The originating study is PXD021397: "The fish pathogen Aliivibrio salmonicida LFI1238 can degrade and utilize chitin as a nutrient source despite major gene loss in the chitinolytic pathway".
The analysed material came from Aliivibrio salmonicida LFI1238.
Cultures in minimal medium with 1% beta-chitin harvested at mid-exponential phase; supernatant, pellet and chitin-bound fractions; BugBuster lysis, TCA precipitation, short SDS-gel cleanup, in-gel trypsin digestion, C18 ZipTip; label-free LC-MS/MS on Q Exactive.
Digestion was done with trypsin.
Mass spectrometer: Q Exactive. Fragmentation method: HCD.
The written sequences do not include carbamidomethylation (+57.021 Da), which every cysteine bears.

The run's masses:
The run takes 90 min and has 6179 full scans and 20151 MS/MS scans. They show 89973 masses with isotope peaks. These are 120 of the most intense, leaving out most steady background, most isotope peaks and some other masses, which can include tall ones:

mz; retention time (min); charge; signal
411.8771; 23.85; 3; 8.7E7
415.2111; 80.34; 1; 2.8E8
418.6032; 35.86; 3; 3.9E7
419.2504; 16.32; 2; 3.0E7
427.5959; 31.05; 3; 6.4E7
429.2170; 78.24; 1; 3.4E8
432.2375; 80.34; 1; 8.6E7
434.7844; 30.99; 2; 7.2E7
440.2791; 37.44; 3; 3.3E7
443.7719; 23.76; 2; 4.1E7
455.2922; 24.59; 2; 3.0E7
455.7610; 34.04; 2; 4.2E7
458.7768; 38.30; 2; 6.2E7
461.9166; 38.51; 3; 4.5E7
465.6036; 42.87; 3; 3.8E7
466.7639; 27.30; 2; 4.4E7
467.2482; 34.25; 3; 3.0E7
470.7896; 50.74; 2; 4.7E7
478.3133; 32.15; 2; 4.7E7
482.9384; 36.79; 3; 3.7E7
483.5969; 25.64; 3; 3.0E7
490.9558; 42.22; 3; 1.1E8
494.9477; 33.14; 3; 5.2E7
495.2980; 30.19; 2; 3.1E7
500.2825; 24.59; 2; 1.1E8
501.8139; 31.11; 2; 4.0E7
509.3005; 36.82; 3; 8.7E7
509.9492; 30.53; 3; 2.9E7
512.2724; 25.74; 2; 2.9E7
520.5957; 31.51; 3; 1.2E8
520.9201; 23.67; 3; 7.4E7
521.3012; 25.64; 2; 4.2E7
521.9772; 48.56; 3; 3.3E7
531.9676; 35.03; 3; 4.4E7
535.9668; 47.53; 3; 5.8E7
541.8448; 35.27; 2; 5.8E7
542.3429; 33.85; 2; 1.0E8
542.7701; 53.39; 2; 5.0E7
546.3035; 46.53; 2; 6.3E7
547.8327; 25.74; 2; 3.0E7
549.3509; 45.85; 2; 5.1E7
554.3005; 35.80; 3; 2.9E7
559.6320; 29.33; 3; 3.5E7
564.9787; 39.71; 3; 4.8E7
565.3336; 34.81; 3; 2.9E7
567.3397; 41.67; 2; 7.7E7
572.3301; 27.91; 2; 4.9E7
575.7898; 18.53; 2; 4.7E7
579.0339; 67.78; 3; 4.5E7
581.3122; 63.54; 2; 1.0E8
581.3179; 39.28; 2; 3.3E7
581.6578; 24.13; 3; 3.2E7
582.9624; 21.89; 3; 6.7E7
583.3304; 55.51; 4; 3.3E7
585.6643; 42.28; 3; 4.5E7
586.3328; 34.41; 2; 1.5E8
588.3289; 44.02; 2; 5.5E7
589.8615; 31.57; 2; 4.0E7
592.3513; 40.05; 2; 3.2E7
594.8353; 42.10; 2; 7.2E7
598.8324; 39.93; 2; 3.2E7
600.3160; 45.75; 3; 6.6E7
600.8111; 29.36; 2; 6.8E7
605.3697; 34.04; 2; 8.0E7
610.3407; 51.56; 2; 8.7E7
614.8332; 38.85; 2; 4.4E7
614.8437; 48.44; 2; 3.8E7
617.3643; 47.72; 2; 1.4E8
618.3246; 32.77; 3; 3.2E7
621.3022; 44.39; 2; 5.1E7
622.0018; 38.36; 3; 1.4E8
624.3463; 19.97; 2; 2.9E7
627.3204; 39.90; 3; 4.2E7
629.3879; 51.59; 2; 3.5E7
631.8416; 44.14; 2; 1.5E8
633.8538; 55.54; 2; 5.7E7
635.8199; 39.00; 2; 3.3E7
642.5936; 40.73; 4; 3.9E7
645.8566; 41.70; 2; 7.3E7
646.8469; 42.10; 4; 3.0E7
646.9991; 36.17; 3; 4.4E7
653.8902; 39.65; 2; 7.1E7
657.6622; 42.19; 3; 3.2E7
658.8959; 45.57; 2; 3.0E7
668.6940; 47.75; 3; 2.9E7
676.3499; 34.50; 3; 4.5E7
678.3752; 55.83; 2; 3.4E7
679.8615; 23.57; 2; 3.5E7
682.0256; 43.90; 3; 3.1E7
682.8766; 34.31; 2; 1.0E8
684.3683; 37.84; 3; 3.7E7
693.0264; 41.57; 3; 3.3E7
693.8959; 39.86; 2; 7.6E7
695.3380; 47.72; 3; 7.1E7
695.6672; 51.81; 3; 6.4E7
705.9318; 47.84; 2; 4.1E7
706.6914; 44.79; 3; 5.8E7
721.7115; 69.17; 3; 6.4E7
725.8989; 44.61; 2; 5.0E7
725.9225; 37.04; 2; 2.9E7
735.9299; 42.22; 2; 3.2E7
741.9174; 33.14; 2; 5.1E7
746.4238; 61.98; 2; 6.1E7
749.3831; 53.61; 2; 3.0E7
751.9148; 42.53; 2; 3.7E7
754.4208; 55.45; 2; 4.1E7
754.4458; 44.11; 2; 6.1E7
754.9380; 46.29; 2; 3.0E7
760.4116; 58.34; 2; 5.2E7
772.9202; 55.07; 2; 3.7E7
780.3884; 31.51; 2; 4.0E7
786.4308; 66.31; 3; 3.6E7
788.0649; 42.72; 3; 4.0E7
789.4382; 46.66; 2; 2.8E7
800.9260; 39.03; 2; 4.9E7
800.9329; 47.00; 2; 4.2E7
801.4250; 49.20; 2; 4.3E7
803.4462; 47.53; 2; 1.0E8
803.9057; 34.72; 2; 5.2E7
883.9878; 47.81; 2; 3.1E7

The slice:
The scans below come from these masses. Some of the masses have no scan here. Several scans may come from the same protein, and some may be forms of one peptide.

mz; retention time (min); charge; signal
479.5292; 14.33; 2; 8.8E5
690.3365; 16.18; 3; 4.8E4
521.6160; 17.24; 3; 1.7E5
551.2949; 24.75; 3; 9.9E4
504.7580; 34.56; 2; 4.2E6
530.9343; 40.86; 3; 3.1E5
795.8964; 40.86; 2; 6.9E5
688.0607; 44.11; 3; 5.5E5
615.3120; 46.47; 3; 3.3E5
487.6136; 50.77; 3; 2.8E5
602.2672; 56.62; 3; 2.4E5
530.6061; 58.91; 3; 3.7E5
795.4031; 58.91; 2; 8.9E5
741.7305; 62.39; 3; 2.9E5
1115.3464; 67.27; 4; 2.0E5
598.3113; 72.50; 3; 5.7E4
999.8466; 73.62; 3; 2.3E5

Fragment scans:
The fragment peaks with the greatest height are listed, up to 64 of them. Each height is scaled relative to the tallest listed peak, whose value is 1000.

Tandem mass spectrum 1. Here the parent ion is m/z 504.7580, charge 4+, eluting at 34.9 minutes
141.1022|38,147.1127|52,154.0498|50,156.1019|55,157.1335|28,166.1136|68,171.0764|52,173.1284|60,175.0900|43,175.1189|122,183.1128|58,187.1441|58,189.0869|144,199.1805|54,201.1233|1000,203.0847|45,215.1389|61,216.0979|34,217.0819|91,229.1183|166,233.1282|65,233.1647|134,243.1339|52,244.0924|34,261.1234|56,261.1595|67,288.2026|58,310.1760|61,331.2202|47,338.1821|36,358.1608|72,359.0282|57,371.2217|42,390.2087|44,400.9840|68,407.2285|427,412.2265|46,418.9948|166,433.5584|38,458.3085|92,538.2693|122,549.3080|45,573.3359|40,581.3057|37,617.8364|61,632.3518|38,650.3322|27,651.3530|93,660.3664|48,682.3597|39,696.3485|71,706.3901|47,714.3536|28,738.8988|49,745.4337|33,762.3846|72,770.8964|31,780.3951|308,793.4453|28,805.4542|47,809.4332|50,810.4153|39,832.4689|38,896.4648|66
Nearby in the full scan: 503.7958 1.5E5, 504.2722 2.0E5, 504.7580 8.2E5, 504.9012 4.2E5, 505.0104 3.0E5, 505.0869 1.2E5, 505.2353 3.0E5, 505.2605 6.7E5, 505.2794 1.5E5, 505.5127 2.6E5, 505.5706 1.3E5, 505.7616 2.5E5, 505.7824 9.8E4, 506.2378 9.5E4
Best match: no confident match

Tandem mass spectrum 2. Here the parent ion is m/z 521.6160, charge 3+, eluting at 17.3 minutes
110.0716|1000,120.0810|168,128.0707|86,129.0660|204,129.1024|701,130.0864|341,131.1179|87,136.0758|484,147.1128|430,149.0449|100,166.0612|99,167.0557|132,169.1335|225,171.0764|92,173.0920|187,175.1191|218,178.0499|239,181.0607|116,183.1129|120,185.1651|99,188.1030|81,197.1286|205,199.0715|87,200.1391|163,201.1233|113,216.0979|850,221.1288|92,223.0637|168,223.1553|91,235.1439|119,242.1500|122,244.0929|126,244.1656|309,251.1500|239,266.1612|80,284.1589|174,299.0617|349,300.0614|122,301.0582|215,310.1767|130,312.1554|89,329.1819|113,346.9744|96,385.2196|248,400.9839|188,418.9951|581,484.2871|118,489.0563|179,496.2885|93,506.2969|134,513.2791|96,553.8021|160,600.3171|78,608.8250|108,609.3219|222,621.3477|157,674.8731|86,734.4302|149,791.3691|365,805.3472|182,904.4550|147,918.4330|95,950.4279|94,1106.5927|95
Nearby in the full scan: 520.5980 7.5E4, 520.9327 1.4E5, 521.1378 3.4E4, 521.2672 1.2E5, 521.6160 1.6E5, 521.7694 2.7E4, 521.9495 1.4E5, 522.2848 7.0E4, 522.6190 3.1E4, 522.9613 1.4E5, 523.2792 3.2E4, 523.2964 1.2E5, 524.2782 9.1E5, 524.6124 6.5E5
Best match: TNIQDGSILHVTHK
P(correct): 0.99
From: Transferase (VSAL_I0085, B6EP31)
Interpreted peaks:
- 110.0716: immonium H
- 129.1024: y1-18
- 130.0864: y1-17
- 147.1128: y1
- 188.1030: a2
- 199.0715: b2-17
- 216.0979: b2
- 266.1612: y2-18
- 312.1554: b3-17
- 329.1819: b3
- 385.2196: y3
- 484.2871: y4
- 496.2885: y9(2+)
- 553.8021: y10(2+)
- 608.8250: y11-18(2+)
- 609.3219: y11-17(2+)
- 621.3477: y5
- 734.4302: y6
- 1106.5927: y10

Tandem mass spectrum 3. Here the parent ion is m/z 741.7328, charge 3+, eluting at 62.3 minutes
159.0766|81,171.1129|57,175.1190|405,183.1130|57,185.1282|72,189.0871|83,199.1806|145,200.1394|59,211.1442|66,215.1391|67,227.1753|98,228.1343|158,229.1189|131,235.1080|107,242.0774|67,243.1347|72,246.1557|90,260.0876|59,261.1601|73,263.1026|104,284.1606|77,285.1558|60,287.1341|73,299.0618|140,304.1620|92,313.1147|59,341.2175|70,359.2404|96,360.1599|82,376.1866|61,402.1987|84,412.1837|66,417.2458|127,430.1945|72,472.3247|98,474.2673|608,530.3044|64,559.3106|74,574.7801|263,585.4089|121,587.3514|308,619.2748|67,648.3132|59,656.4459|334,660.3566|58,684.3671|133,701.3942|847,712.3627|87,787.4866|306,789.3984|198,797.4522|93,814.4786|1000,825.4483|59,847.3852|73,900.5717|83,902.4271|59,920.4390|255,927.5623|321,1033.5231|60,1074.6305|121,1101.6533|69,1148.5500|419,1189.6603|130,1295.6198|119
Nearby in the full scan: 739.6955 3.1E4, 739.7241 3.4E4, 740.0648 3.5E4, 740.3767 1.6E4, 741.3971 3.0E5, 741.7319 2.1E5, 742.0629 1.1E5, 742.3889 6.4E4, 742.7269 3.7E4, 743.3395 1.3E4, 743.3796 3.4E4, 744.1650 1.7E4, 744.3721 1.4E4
Best match: TSIKETEMLDFLINLGLER with an M+1 precursor
P(correct): 0.99
From: Phage replication repressor RstR (rstR, B6ERQ0)
Interpreted peaks:
- 171.1129: int. LG
- 175.1190: y1
- 189.0871: b2
- 199.1806: int. LI-28
- 200.1394: int. IN-28
- 215.1391: int. LE-28
- 227.1753: int. LI
- 228.1343: int. IN
- 229.1189: int. LD
- 235.1080: int. DF-28
- 243.1347: int. LE
- 261.1601: int. FL
- 263.1026: int. DF
- 284.1606: b3-18
- 285.1558: int. NLG
- 287.1341: y2-17
- 304.1620: y2
- 341.2175: int. LIN
- 360.1599: int. MLD
- 376.1866: int. LDF
- 417.2458: y3
- 474.2673: y4
- 559.3106: b5
- 574.7801: b10(2+)
- 587.3514: y5
- 648.3132: b11(2+)
- 660.3566: b6
- 684.3671: y6-17
- 701.3942: y6
- 789.3984: b7
- 797.4522: y7-17
- 814.4786: y7
- 902.4271: b8-18
- 920.4390: b8
- 927.5623: y8
- 1033.5231: b9
- 1074.6305: y9
- 1148.5500: b10
- 1189.6603: y10
- 1295.6198: b11

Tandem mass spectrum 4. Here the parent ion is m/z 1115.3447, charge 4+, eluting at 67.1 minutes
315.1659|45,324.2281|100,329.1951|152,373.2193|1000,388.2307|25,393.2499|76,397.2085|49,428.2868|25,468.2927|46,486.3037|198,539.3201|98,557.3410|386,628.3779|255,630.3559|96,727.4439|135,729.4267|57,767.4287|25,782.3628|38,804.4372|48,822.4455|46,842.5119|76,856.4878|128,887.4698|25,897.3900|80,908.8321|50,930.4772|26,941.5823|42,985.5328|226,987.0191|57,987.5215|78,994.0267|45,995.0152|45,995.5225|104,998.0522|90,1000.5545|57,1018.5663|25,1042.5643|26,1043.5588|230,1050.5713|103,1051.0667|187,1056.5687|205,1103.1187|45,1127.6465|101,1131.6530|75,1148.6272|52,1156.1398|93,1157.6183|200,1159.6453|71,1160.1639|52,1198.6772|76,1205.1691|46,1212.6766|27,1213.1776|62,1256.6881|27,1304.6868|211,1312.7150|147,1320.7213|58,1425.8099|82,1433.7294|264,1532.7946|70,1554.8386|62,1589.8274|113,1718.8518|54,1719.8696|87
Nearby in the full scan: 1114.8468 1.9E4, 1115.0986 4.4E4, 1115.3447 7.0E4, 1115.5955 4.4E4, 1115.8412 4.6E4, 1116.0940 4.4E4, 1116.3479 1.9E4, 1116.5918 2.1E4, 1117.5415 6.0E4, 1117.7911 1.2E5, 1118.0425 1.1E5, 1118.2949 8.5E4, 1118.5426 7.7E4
Best match: unassigned

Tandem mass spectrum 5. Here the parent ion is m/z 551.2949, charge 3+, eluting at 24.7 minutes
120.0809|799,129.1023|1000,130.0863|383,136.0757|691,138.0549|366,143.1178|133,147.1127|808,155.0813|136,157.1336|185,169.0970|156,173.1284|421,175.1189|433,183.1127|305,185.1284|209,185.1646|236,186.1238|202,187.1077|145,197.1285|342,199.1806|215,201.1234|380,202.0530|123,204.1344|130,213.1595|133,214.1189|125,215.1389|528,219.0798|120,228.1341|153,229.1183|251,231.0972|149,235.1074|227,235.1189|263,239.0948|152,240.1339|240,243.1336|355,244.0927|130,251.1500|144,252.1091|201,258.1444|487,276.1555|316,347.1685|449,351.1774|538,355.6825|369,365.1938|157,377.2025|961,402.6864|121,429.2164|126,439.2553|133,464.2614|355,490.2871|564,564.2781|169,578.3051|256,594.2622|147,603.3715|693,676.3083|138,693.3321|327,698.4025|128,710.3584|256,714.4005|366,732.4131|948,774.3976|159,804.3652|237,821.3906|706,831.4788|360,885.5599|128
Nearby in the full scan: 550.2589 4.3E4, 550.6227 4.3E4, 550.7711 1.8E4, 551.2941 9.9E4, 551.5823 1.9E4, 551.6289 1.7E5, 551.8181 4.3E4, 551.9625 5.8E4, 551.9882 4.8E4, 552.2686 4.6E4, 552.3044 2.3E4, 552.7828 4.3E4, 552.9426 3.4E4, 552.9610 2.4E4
Best match: VNHLNDQVELLTEK
P(correct): 0.99
From: Membrane protein (VSAL_II0435, B6ER59)
Interpreted peaks:
- 129.1023: y1-18
- 130.0863: y1-17
- 147.1127: y1
- 186.1238: a2
- 197.1285: int. LT-18
- 201.1234: int. VE-28
- 214.1189: b2
- 215.1389: int. LT
- 228.1341: int. LN
- 229.1183: int. VE
- 231.0972: int. TE
- 243.1336: int. EL
- 244.0927: int. DQ
- 251.1500: int. HL
- 252.1091: int. NH
- 258.1444: y2-18
- 276.1555: y2
- 347.1685: b6(2+)
- 351.1774: b3
- 365.1938: int. NHL
- 377.2025: y3
- 402.6864: b7-17(2+)
- 464.2614: b4
- 490.2871: y4
- 578.3051: b5
- 603.3715: y5
- 676.3083: b6-17
- 693.3321: b6
- 714.4005: y6-18
- 732.4131: y6
- 804.3652: b7-17
- 821.3906: b7
- 831.4788: y7

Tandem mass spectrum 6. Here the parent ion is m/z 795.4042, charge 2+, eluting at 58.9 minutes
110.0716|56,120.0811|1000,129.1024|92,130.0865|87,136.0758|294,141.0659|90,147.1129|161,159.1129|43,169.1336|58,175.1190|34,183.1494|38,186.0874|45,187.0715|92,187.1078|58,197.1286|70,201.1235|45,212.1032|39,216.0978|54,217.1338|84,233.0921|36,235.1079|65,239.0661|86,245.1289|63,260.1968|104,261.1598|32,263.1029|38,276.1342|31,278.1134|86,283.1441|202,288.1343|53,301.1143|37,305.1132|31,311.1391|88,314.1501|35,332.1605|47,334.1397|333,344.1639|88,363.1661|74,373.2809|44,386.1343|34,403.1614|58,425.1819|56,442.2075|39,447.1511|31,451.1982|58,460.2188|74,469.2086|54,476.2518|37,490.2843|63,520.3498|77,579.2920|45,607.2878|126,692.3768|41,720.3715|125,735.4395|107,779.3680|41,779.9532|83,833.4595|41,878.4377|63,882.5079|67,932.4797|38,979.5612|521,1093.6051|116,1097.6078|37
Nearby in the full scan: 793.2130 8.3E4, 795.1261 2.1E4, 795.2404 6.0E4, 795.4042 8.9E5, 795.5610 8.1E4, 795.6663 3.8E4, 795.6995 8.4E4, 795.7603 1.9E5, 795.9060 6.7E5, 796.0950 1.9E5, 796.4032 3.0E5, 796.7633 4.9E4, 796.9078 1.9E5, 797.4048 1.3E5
Best match: ADFYNPFSQFIIK
P(correct): 0.99
From: Membrane protein, related to K+ transport (VSAL_I0541, B6EMU7)
Interpreted peaks:
- 120.0811: immonium F
- 129.1024: y1-18
- 130.0865: y1-17
- 136.0758: immonium Y
- 147.1129: y1
- 187.0715: b2
- 212.1032: int. NP
- 216.0978: int. SQ
- 217.1338: int. PF-28
- 235.1079: int. FS
- 245.1289: int. PF
- 260.1968: y2
- 261.1598: int. FI
- 263.1029: int. DF
- 276.1342: int. QF
- 278.1134: int. YN
- 283.1441: int. FY-28
- 311.1391: int. FY
- 314.1501: int. PFS-18
- 332.1605: int. PFS
- 334.1397: b3
- 363.1661: int. FSQ
- 373.2809: y3
- 425.1819: int. FYN
- 460.2188: int. PFSQ
- 476.2518: int. SQFI
- 490.2843: y8(2+)
- 520.3498: y4
- 607.2878: int. PFSQF
- 720.3715: int. PFSQFI
- 735.4395: y6
- 882.5079: y7
- 979.5612: y8
- 1093.6051: y9

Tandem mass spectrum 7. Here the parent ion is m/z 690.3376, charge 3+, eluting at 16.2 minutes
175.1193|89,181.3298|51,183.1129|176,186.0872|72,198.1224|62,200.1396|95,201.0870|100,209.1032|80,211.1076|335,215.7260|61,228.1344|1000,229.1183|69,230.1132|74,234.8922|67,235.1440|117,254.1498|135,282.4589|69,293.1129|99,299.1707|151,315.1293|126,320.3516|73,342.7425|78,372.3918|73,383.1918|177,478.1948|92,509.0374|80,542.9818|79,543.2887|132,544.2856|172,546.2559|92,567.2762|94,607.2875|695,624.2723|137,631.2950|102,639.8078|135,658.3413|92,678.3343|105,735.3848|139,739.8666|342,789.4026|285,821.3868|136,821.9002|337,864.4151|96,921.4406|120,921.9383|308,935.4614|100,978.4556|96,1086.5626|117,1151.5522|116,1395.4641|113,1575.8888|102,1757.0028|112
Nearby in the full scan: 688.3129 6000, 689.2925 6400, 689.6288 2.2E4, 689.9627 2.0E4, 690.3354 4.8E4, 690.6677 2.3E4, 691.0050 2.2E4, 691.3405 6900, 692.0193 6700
Best match: LNAEYVTQSQAEKPSM[Oxidation]TR
P(correct): 0.99
From: Alpha-amylase (malS, B6EGT4)
Interpreted peaks:
- 175.1193: y1
- 186.0872: int. NA
- 200.1396: a2
- 201.0870: int. AE
- 211.1076: b2-17
- 228.1344: b2
- 230.1132: int. TQ
- 293.1129: int. EY
- 299.1707: b3
- 315.1293: int. NAE
- 478.1948: int. NAEY
- 543.2887: y5-64
- 607.2875: y5
- 631.2950: y11-17(2+)
- 639.8078: y11(2+)
- 735.3848: y6
- 739.8666: y13(2+)
- 864.4151: y7
- 921.4406: y16(2+)
- 935.4614: y8
- 978.4556: y17(2+)

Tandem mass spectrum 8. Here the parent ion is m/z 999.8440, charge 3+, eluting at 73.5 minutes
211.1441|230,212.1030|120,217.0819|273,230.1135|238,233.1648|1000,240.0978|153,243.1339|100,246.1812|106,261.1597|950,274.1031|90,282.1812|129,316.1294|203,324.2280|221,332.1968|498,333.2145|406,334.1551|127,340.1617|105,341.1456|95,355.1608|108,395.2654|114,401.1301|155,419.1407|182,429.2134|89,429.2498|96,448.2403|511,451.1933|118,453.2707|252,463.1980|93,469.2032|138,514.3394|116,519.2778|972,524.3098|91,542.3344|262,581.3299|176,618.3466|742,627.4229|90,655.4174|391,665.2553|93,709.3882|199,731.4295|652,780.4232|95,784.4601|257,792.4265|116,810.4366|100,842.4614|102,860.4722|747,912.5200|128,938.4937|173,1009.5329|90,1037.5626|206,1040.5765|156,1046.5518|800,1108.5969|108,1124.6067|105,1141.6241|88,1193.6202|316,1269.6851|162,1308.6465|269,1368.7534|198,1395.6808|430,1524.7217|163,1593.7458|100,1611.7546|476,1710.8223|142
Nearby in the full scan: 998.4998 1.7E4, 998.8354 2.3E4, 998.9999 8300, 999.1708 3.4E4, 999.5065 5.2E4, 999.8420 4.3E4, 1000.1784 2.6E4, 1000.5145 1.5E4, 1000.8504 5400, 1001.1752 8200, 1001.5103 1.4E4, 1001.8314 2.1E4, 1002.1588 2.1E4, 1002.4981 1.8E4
Best match: no confident match

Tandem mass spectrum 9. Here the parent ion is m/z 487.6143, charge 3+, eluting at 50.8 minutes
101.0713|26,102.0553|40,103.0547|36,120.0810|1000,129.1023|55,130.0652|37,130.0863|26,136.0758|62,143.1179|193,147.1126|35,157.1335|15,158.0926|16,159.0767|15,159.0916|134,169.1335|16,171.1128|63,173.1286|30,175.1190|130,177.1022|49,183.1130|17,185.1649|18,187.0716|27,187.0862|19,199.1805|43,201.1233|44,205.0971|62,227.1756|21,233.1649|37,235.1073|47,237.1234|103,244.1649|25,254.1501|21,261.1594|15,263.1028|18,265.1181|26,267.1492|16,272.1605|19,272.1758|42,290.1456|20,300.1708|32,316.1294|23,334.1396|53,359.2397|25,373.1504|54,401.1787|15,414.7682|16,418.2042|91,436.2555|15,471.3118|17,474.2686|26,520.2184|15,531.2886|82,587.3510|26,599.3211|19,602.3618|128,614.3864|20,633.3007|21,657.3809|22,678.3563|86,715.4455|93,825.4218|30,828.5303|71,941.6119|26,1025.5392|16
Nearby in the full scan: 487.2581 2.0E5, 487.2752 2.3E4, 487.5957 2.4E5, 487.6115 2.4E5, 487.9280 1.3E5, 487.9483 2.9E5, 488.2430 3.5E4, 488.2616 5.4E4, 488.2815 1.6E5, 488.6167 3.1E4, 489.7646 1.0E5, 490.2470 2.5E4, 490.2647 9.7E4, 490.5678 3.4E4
Best match: FGEWLLIDALRK
P(correct): 0.99
From: N-acetyltransferase domain-containing protein (VSAL_I1639, B6EME0)
Interpreted peaks:
- 102.0553: immonium E
- 120.0810: immonium F
- 129.1023: y1-18
- 130.0863: y1-17
- 147.1126: y1
- 159.0767: int. GE-28
- 159.0916: immonium W
- 177.1022: a2
- 187.0716: int. GE
- 187.0862: b2-18
- 199.1805: int. LL-28
- 205.0971: b2
- 227.1756: int. LL
- 272.1758: int. WL-28
- 300.1708: int. WL
- 316.1294: b3-18
- 334.1396: b3
- 373.1504: int. GEW
- 414.7682: y7(2+)
- 471.3118: y8(2+)
- 520.2184: b4
- 602.3618: y5
- 633.3007: b5
- 657.3809: y11(2+)
- 715.4455: y6
- 828.5303: y7
- 941.6119: y8
Another precursor seems to contribute: AVTYSLFFLQDR, charge 3, m/z 487.26; its peaks: b2 171.1128, y1 175.1190, b3 272.1605, y2 290.1456, y3 418.2042, y4 531.2886, y5 678.3563, y6 825.4218, y8 1025.5392

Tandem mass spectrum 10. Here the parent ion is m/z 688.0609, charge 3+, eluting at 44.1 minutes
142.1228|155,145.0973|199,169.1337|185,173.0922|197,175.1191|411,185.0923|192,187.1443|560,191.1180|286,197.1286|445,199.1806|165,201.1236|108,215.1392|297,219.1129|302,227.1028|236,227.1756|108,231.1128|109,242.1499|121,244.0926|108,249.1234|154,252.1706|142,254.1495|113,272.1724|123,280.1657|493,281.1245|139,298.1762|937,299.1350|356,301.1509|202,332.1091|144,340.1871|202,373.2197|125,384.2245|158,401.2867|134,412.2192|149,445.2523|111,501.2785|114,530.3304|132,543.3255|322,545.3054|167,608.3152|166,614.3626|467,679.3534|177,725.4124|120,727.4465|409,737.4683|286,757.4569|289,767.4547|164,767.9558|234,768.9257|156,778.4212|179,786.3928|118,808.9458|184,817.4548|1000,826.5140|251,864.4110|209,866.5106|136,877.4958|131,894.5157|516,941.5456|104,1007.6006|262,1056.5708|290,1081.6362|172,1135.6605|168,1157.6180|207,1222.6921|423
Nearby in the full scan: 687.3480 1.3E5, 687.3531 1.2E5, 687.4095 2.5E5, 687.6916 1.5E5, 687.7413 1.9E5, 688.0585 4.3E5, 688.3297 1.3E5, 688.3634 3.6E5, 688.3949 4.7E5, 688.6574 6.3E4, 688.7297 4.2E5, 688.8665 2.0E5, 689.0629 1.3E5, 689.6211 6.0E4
Best match: LTTLPSNLSQLHNLELLR
P(correct): 0.99
From: Protein kinase domain-containing protein (VSAL_II0251, B6EQM8)
Interpreted peaks:
- 175.1191: y1
- 187.1443: a2
- 197.1286: b2-18
- 215.1392: b2
- 281.1245: int. PSN-18
- 298.1762: b3-18
- 299.1350: int. PSN
- 401.2867: y3
- 412.2192: int. LPSN
- 530.3304: y4
- 725.4124: y12(2+)
- 757.4569: y6
- 768.9257: y13(2+)
- 808.9458: y14-17(2+)
- 817.4548: y14(2+)
- 877.4958: y7-17
- 894.5157: y7
- 1007.6006: y8
- 1135.6605: y9
- 1222.6921: y10
Another precursor seems to contribute: TAQILPEIISKEPLGPVVR, charge 3, m/z 687.41; its peaks: b2 173.0922, b3 301.1509, y7 737.4683, y8 866.5106, y10 1081.6362

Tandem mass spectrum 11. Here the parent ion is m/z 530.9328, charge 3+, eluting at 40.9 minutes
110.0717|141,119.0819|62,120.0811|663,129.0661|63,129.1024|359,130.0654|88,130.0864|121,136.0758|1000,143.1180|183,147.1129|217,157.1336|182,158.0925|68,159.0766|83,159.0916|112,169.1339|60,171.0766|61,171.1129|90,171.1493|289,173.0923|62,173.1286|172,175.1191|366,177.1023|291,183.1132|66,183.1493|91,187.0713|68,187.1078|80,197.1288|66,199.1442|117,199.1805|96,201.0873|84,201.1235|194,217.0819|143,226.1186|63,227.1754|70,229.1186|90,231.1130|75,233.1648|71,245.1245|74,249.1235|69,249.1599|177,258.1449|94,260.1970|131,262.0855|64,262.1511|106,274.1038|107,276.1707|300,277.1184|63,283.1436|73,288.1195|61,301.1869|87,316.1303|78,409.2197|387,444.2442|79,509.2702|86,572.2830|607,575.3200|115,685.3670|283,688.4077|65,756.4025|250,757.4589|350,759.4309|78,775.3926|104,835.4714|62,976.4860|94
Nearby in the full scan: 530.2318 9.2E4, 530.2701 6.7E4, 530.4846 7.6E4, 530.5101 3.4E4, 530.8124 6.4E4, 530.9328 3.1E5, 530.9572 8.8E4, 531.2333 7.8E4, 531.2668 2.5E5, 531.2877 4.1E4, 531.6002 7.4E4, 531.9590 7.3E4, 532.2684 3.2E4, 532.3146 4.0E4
Best match: VVTDAEGYALYFSR
P(correct): 0.99
From: 3-deoxy-manno-octulosonate cytidylyltransferase (kdsB, B6ES02)
Interpreted peaks:
- 120.0811: immonium F
- 136.0758: immonium Y
- 158.0925: y1-17
- 159.0766: int. DA-28
- 171.1493: a2
- 173.0923: int. AE-28
- 173.1286: int. VT-28
- 175.1191: y1
- 183.1132: int. VT-18
- 187.0713: int. DA
- 199.1442: b2
- 201.0873: int. AE
- 201.1235: int. VT
- 217.0819: int. TD
- 245.1245: y2-17
- 262.1511: y2
- 288.1195: int. TDA
- 409.2197: y3
- 572.2830: y4
- 685.3670: y5
- 756.4025: y6
- 976.4860: y8

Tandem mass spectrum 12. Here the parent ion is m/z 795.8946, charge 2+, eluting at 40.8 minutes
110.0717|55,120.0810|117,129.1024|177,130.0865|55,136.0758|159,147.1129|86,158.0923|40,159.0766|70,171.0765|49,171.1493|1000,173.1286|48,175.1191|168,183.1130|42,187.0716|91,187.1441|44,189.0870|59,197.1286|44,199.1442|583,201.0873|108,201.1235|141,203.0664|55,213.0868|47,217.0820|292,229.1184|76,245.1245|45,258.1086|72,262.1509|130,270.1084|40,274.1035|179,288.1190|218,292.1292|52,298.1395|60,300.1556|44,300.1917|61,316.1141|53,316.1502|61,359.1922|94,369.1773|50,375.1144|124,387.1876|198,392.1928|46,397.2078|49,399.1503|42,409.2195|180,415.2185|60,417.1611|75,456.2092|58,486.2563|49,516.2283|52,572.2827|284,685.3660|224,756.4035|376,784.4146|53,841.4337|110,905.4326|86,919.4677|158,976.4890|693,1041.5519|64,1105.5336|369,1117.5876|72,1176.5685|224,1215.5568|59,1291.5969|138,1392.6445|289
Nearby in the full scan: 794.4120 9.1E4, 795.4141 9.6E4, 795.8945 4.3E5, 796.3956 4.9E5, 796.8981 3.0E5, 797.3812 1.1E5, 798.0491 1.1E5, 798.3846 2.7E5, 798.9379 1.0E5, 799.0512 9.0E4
Same neutral mass as scan 11, at another charge and at about the same time. Recurring here: that scan's b2, y1, y2, y3, y4, y5, y6 and y8.
Best match: VVTDAEGYALYFSR
P(correct): 0.99
From: 3-deoxy-manno-octulosonate cytidylyltransferase (kdsB, B6ES02)
Interpreted peaks:
- 120.0810: immonium F
- 136.0758: immonium Y
- 158.0923: y1-17
- 159.0766: int. DA-28
- 171.1493: a2
- 173.1286: int. VT-28
- 175.1191: y1
- 183.1130: int. VT-18
- 187.0716: int. DA
- 189.0870: int. TD-28
- 199.1442: b2
- 201.0873: int. AE
- 201.1235: int. VT
- 217.0820: int. TD
- 245.1245: y2-17
- 258.1086: int. AEG
- 262.1509: y2
- 270.1084: int. TDA-18
- 288.1190: int. TDA
- 292.1292: int. GYA
- 298.1395: int. VTD-18
- 300.1917: b3
- 316.1141: int. DAE
- 316.1502: int. VTD
- 387.1876: int. VTDA
- 392.1928: y3-17
- 397.2078: b4-18
- 409.2195: y3
- 415.2185: b4
- 417.1611: int. TDAE
- 486.2563: b5
- 572.2827: y4
- 685.3660: y5
- 756.4035: y6
- 919.4677: y7
- 976.4890: y8
- 1105.5336: y9
- 1176.5685: y10
- 1291.5969: y11
- 1392.6445: y12

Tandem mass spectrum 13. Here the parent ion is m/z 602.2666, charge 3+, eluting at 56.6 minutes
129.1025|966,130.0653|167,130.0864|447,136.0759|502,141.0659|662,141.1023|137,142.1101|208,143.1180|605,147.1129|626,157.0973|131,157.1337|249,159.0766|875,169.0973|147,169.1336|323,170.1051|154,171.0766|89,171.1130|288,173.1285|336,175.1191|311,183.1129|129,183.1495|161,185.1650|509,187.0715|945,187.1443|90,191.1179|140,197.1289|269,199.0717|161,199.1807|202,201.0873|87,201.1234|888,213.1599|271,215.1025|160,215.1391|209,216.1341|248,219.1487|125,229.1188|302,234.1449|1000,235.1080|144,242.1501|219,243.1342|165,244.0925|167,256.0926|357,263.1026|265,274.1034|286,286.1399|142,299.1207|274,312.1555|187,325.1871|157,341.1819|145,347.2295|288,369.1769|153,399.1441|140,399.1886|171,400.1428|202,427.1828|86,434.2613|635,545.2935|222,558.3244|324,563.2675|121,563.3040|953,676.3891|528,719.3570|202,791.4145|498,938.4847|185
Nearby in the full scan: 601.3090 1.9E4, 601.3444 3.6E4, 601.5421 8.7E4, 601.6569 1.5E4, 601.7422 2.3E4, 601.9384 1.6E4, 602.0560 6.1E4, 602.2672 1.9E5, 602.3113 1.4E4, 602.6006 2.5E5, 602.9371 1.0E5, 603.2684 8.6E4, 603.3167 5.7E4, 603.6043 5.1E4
Best match: none found

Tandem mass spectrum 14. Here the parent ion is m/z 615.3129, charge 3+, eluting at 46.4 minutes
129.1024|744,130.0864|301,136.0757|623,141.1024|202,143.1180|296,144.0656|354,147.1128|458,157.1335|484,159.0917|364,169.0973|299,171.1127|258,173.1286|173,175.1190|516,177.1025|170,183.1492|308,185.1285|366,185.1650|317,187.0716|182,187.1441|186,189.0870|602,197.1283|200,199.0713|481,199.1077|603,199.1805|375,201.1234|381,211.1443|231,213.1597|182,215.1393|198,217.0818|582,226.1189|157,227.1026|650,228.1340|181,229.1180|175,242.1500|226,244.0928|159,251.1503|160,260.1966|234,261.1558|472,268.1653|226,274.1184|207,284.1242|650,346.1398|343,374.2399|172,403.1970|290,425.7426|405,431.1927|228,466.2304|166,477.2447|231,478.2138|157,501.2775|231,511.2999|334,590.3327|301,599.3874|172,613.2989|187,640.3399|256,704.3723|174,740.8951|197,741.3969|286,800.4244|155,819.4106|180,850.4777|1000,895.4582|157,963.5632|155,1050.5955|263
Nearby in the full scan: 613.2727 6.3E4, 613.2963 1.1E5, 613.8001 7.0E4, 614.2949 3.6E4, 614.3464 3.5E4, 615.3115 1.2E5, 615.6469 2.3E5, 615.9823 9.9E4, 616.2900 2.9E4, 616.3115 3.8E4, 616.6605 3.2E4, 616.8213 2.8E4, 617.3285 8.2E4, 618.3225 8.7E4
Best match: DTFPEGFSLPLEHINK
P(correct): 0.99
From: Protein kinase domain-containing protein (VSAL_II0251, B6EQM8)
Interpreted peaks:
- 129.1024: y1-18
- 130.0864: y1-17
- 147.1128: y1
- 189.0870: a2
- 199.0713: b2-18
- 217.0818: b2
- 261.1558: y2
- 284.1242: int. PEG
- 346.1398: b3-18
- 374.2399: y3
- 425.7426: y7(2+)
- 431.1927: int. FPEG
- 477.2447: int. PLEH
- 511.2999: y4
- 590.3327: y10-18(2+)
- 640.3399: y5
- 704.3723: int. PLEHIN
- 740.8951: y13(2+)
- 741.3969: y13(2+) iso1
- 850.4777: y7
- 963.5632: y8
- 1050.5955: y9

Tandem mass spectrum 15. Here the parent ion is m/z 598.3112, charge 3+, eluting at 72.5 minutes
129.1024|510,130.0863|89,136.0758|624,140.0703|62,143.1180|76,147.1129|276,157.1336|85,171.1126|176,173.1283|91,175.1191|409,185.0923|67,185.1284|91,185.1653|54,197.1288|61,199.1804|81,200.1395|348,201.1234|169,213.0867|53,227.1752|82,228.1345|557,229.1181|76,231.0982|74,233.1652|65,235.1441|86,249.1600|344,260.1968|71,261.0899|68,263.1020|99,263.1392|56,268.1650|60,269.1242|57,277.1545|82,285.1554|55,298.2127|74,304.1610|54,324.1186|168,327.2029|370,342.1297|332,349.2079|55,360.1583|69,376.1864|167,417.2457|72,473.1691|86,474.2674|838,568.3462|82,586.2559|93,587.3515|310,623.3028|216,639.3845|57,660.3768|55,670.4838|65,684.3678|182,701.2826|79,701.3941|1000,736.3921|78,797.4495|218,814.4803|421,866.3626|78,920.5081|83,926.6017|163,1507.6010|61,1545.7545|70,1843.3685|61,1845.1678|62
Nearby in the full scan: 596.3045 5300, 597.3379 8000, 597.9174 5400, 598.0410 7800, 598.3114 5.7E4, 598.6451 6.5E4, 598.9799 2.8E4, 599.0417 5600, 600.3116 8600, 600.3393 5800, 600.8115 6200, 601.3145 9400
Best match: ETEMLDFLINLGLER
P(correct): 0.99
From: Phage replication repressor RstR (rstR, B6ERQ0)
Interpreted peaks:
- 175.1191: y1
- 213.0867: b2-18
- 231.0982: b2
- 285.1554: int. NLG
- 304.1610: y2
- 342.1297: b3-18
- 360.1583: int. MLD
- 376.1864: int. LDF
- 417.2457: y3
- 473.1691: b4-18
- 474.2674: y4
- 586.2559: b5-18
- 587.3515: y5
- 684.3678: y6-17
- 701.2826: b6-18
- 701.3941: y6
- 797.4495: y7-17
- 814.4803: y7
- 866.3626: b7

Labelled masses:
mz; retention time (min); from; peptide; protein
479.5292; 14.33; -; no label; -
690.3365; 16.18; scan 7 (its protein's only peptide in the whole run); LNAEYVTQSQAEKPSM[Oxidation]TR; malS (rests on one peptide)
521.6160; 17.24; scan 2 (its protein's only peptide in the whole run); TNIQDGSILHVTHK; Transferase (B6EP31) (rests on one peptide)
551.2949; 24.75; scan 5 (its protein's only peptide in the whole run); VNHLNDQVELLTEK; Membrane protein (B6ER59) (rests on one peptide)
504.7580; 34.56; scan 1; no label; -
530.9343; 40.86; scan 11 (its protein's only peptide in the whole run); VVTDAEGYALYFSR; kdsB (rests on one peptide)
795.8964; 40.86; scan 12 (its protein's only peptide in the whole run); VVTDAEGYALYFSR; kdsB (rests on one peptide)
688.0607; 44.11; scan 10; LTTLPSNLSQLHNLELLR; Protein kinase domain-containing protein (B6EQM8)
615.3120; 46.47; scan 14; DTFPEGFSLPLEHINK; Protein kinase domain-containing protein (B6EQM8)
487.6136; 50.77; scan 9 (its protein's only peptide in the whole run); FGEWLLIDALRK; N-acetyltransferase domain-containing protein (B6EME0) (rests on one peptide)
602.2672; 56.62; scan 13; no label; -
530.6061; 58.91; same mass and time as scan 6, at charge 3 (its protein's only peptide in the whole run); ADFYNPFSQFIIK; Membrane protein, related to K+ transport (B6EMU7) (rests on one peptide)
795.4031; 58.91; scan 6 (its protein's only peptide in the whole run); ADFYNPFSQFIIK; Membrane protein, related to K+ transport (B6EMU7) (rests on one peptide)
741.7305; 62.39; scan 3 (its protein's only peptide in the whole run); TSIKETEMLDFLINLGLER with an M+1 precursor; rstR (rests on one peptide)
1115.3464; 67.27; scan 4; no label; -
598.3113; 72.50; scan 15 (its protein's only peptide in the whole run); ETEMLDFLINLGLER; rstR (rests on one peptide)
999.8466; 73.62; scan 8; no label; -

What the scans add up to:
- Scans 3 and 15: 2 peptides of Phage replication repressor RstR (rstR, B6ERQ0). These scans cover residues 27-45 of its 58 residues.
- Scans 10 and 14: 2 peptides of Protein kinase domain-containing protein (VSAL_II0251, B6EQM8). These scans cover residues 139-156 and 303-318 of its 396 residues.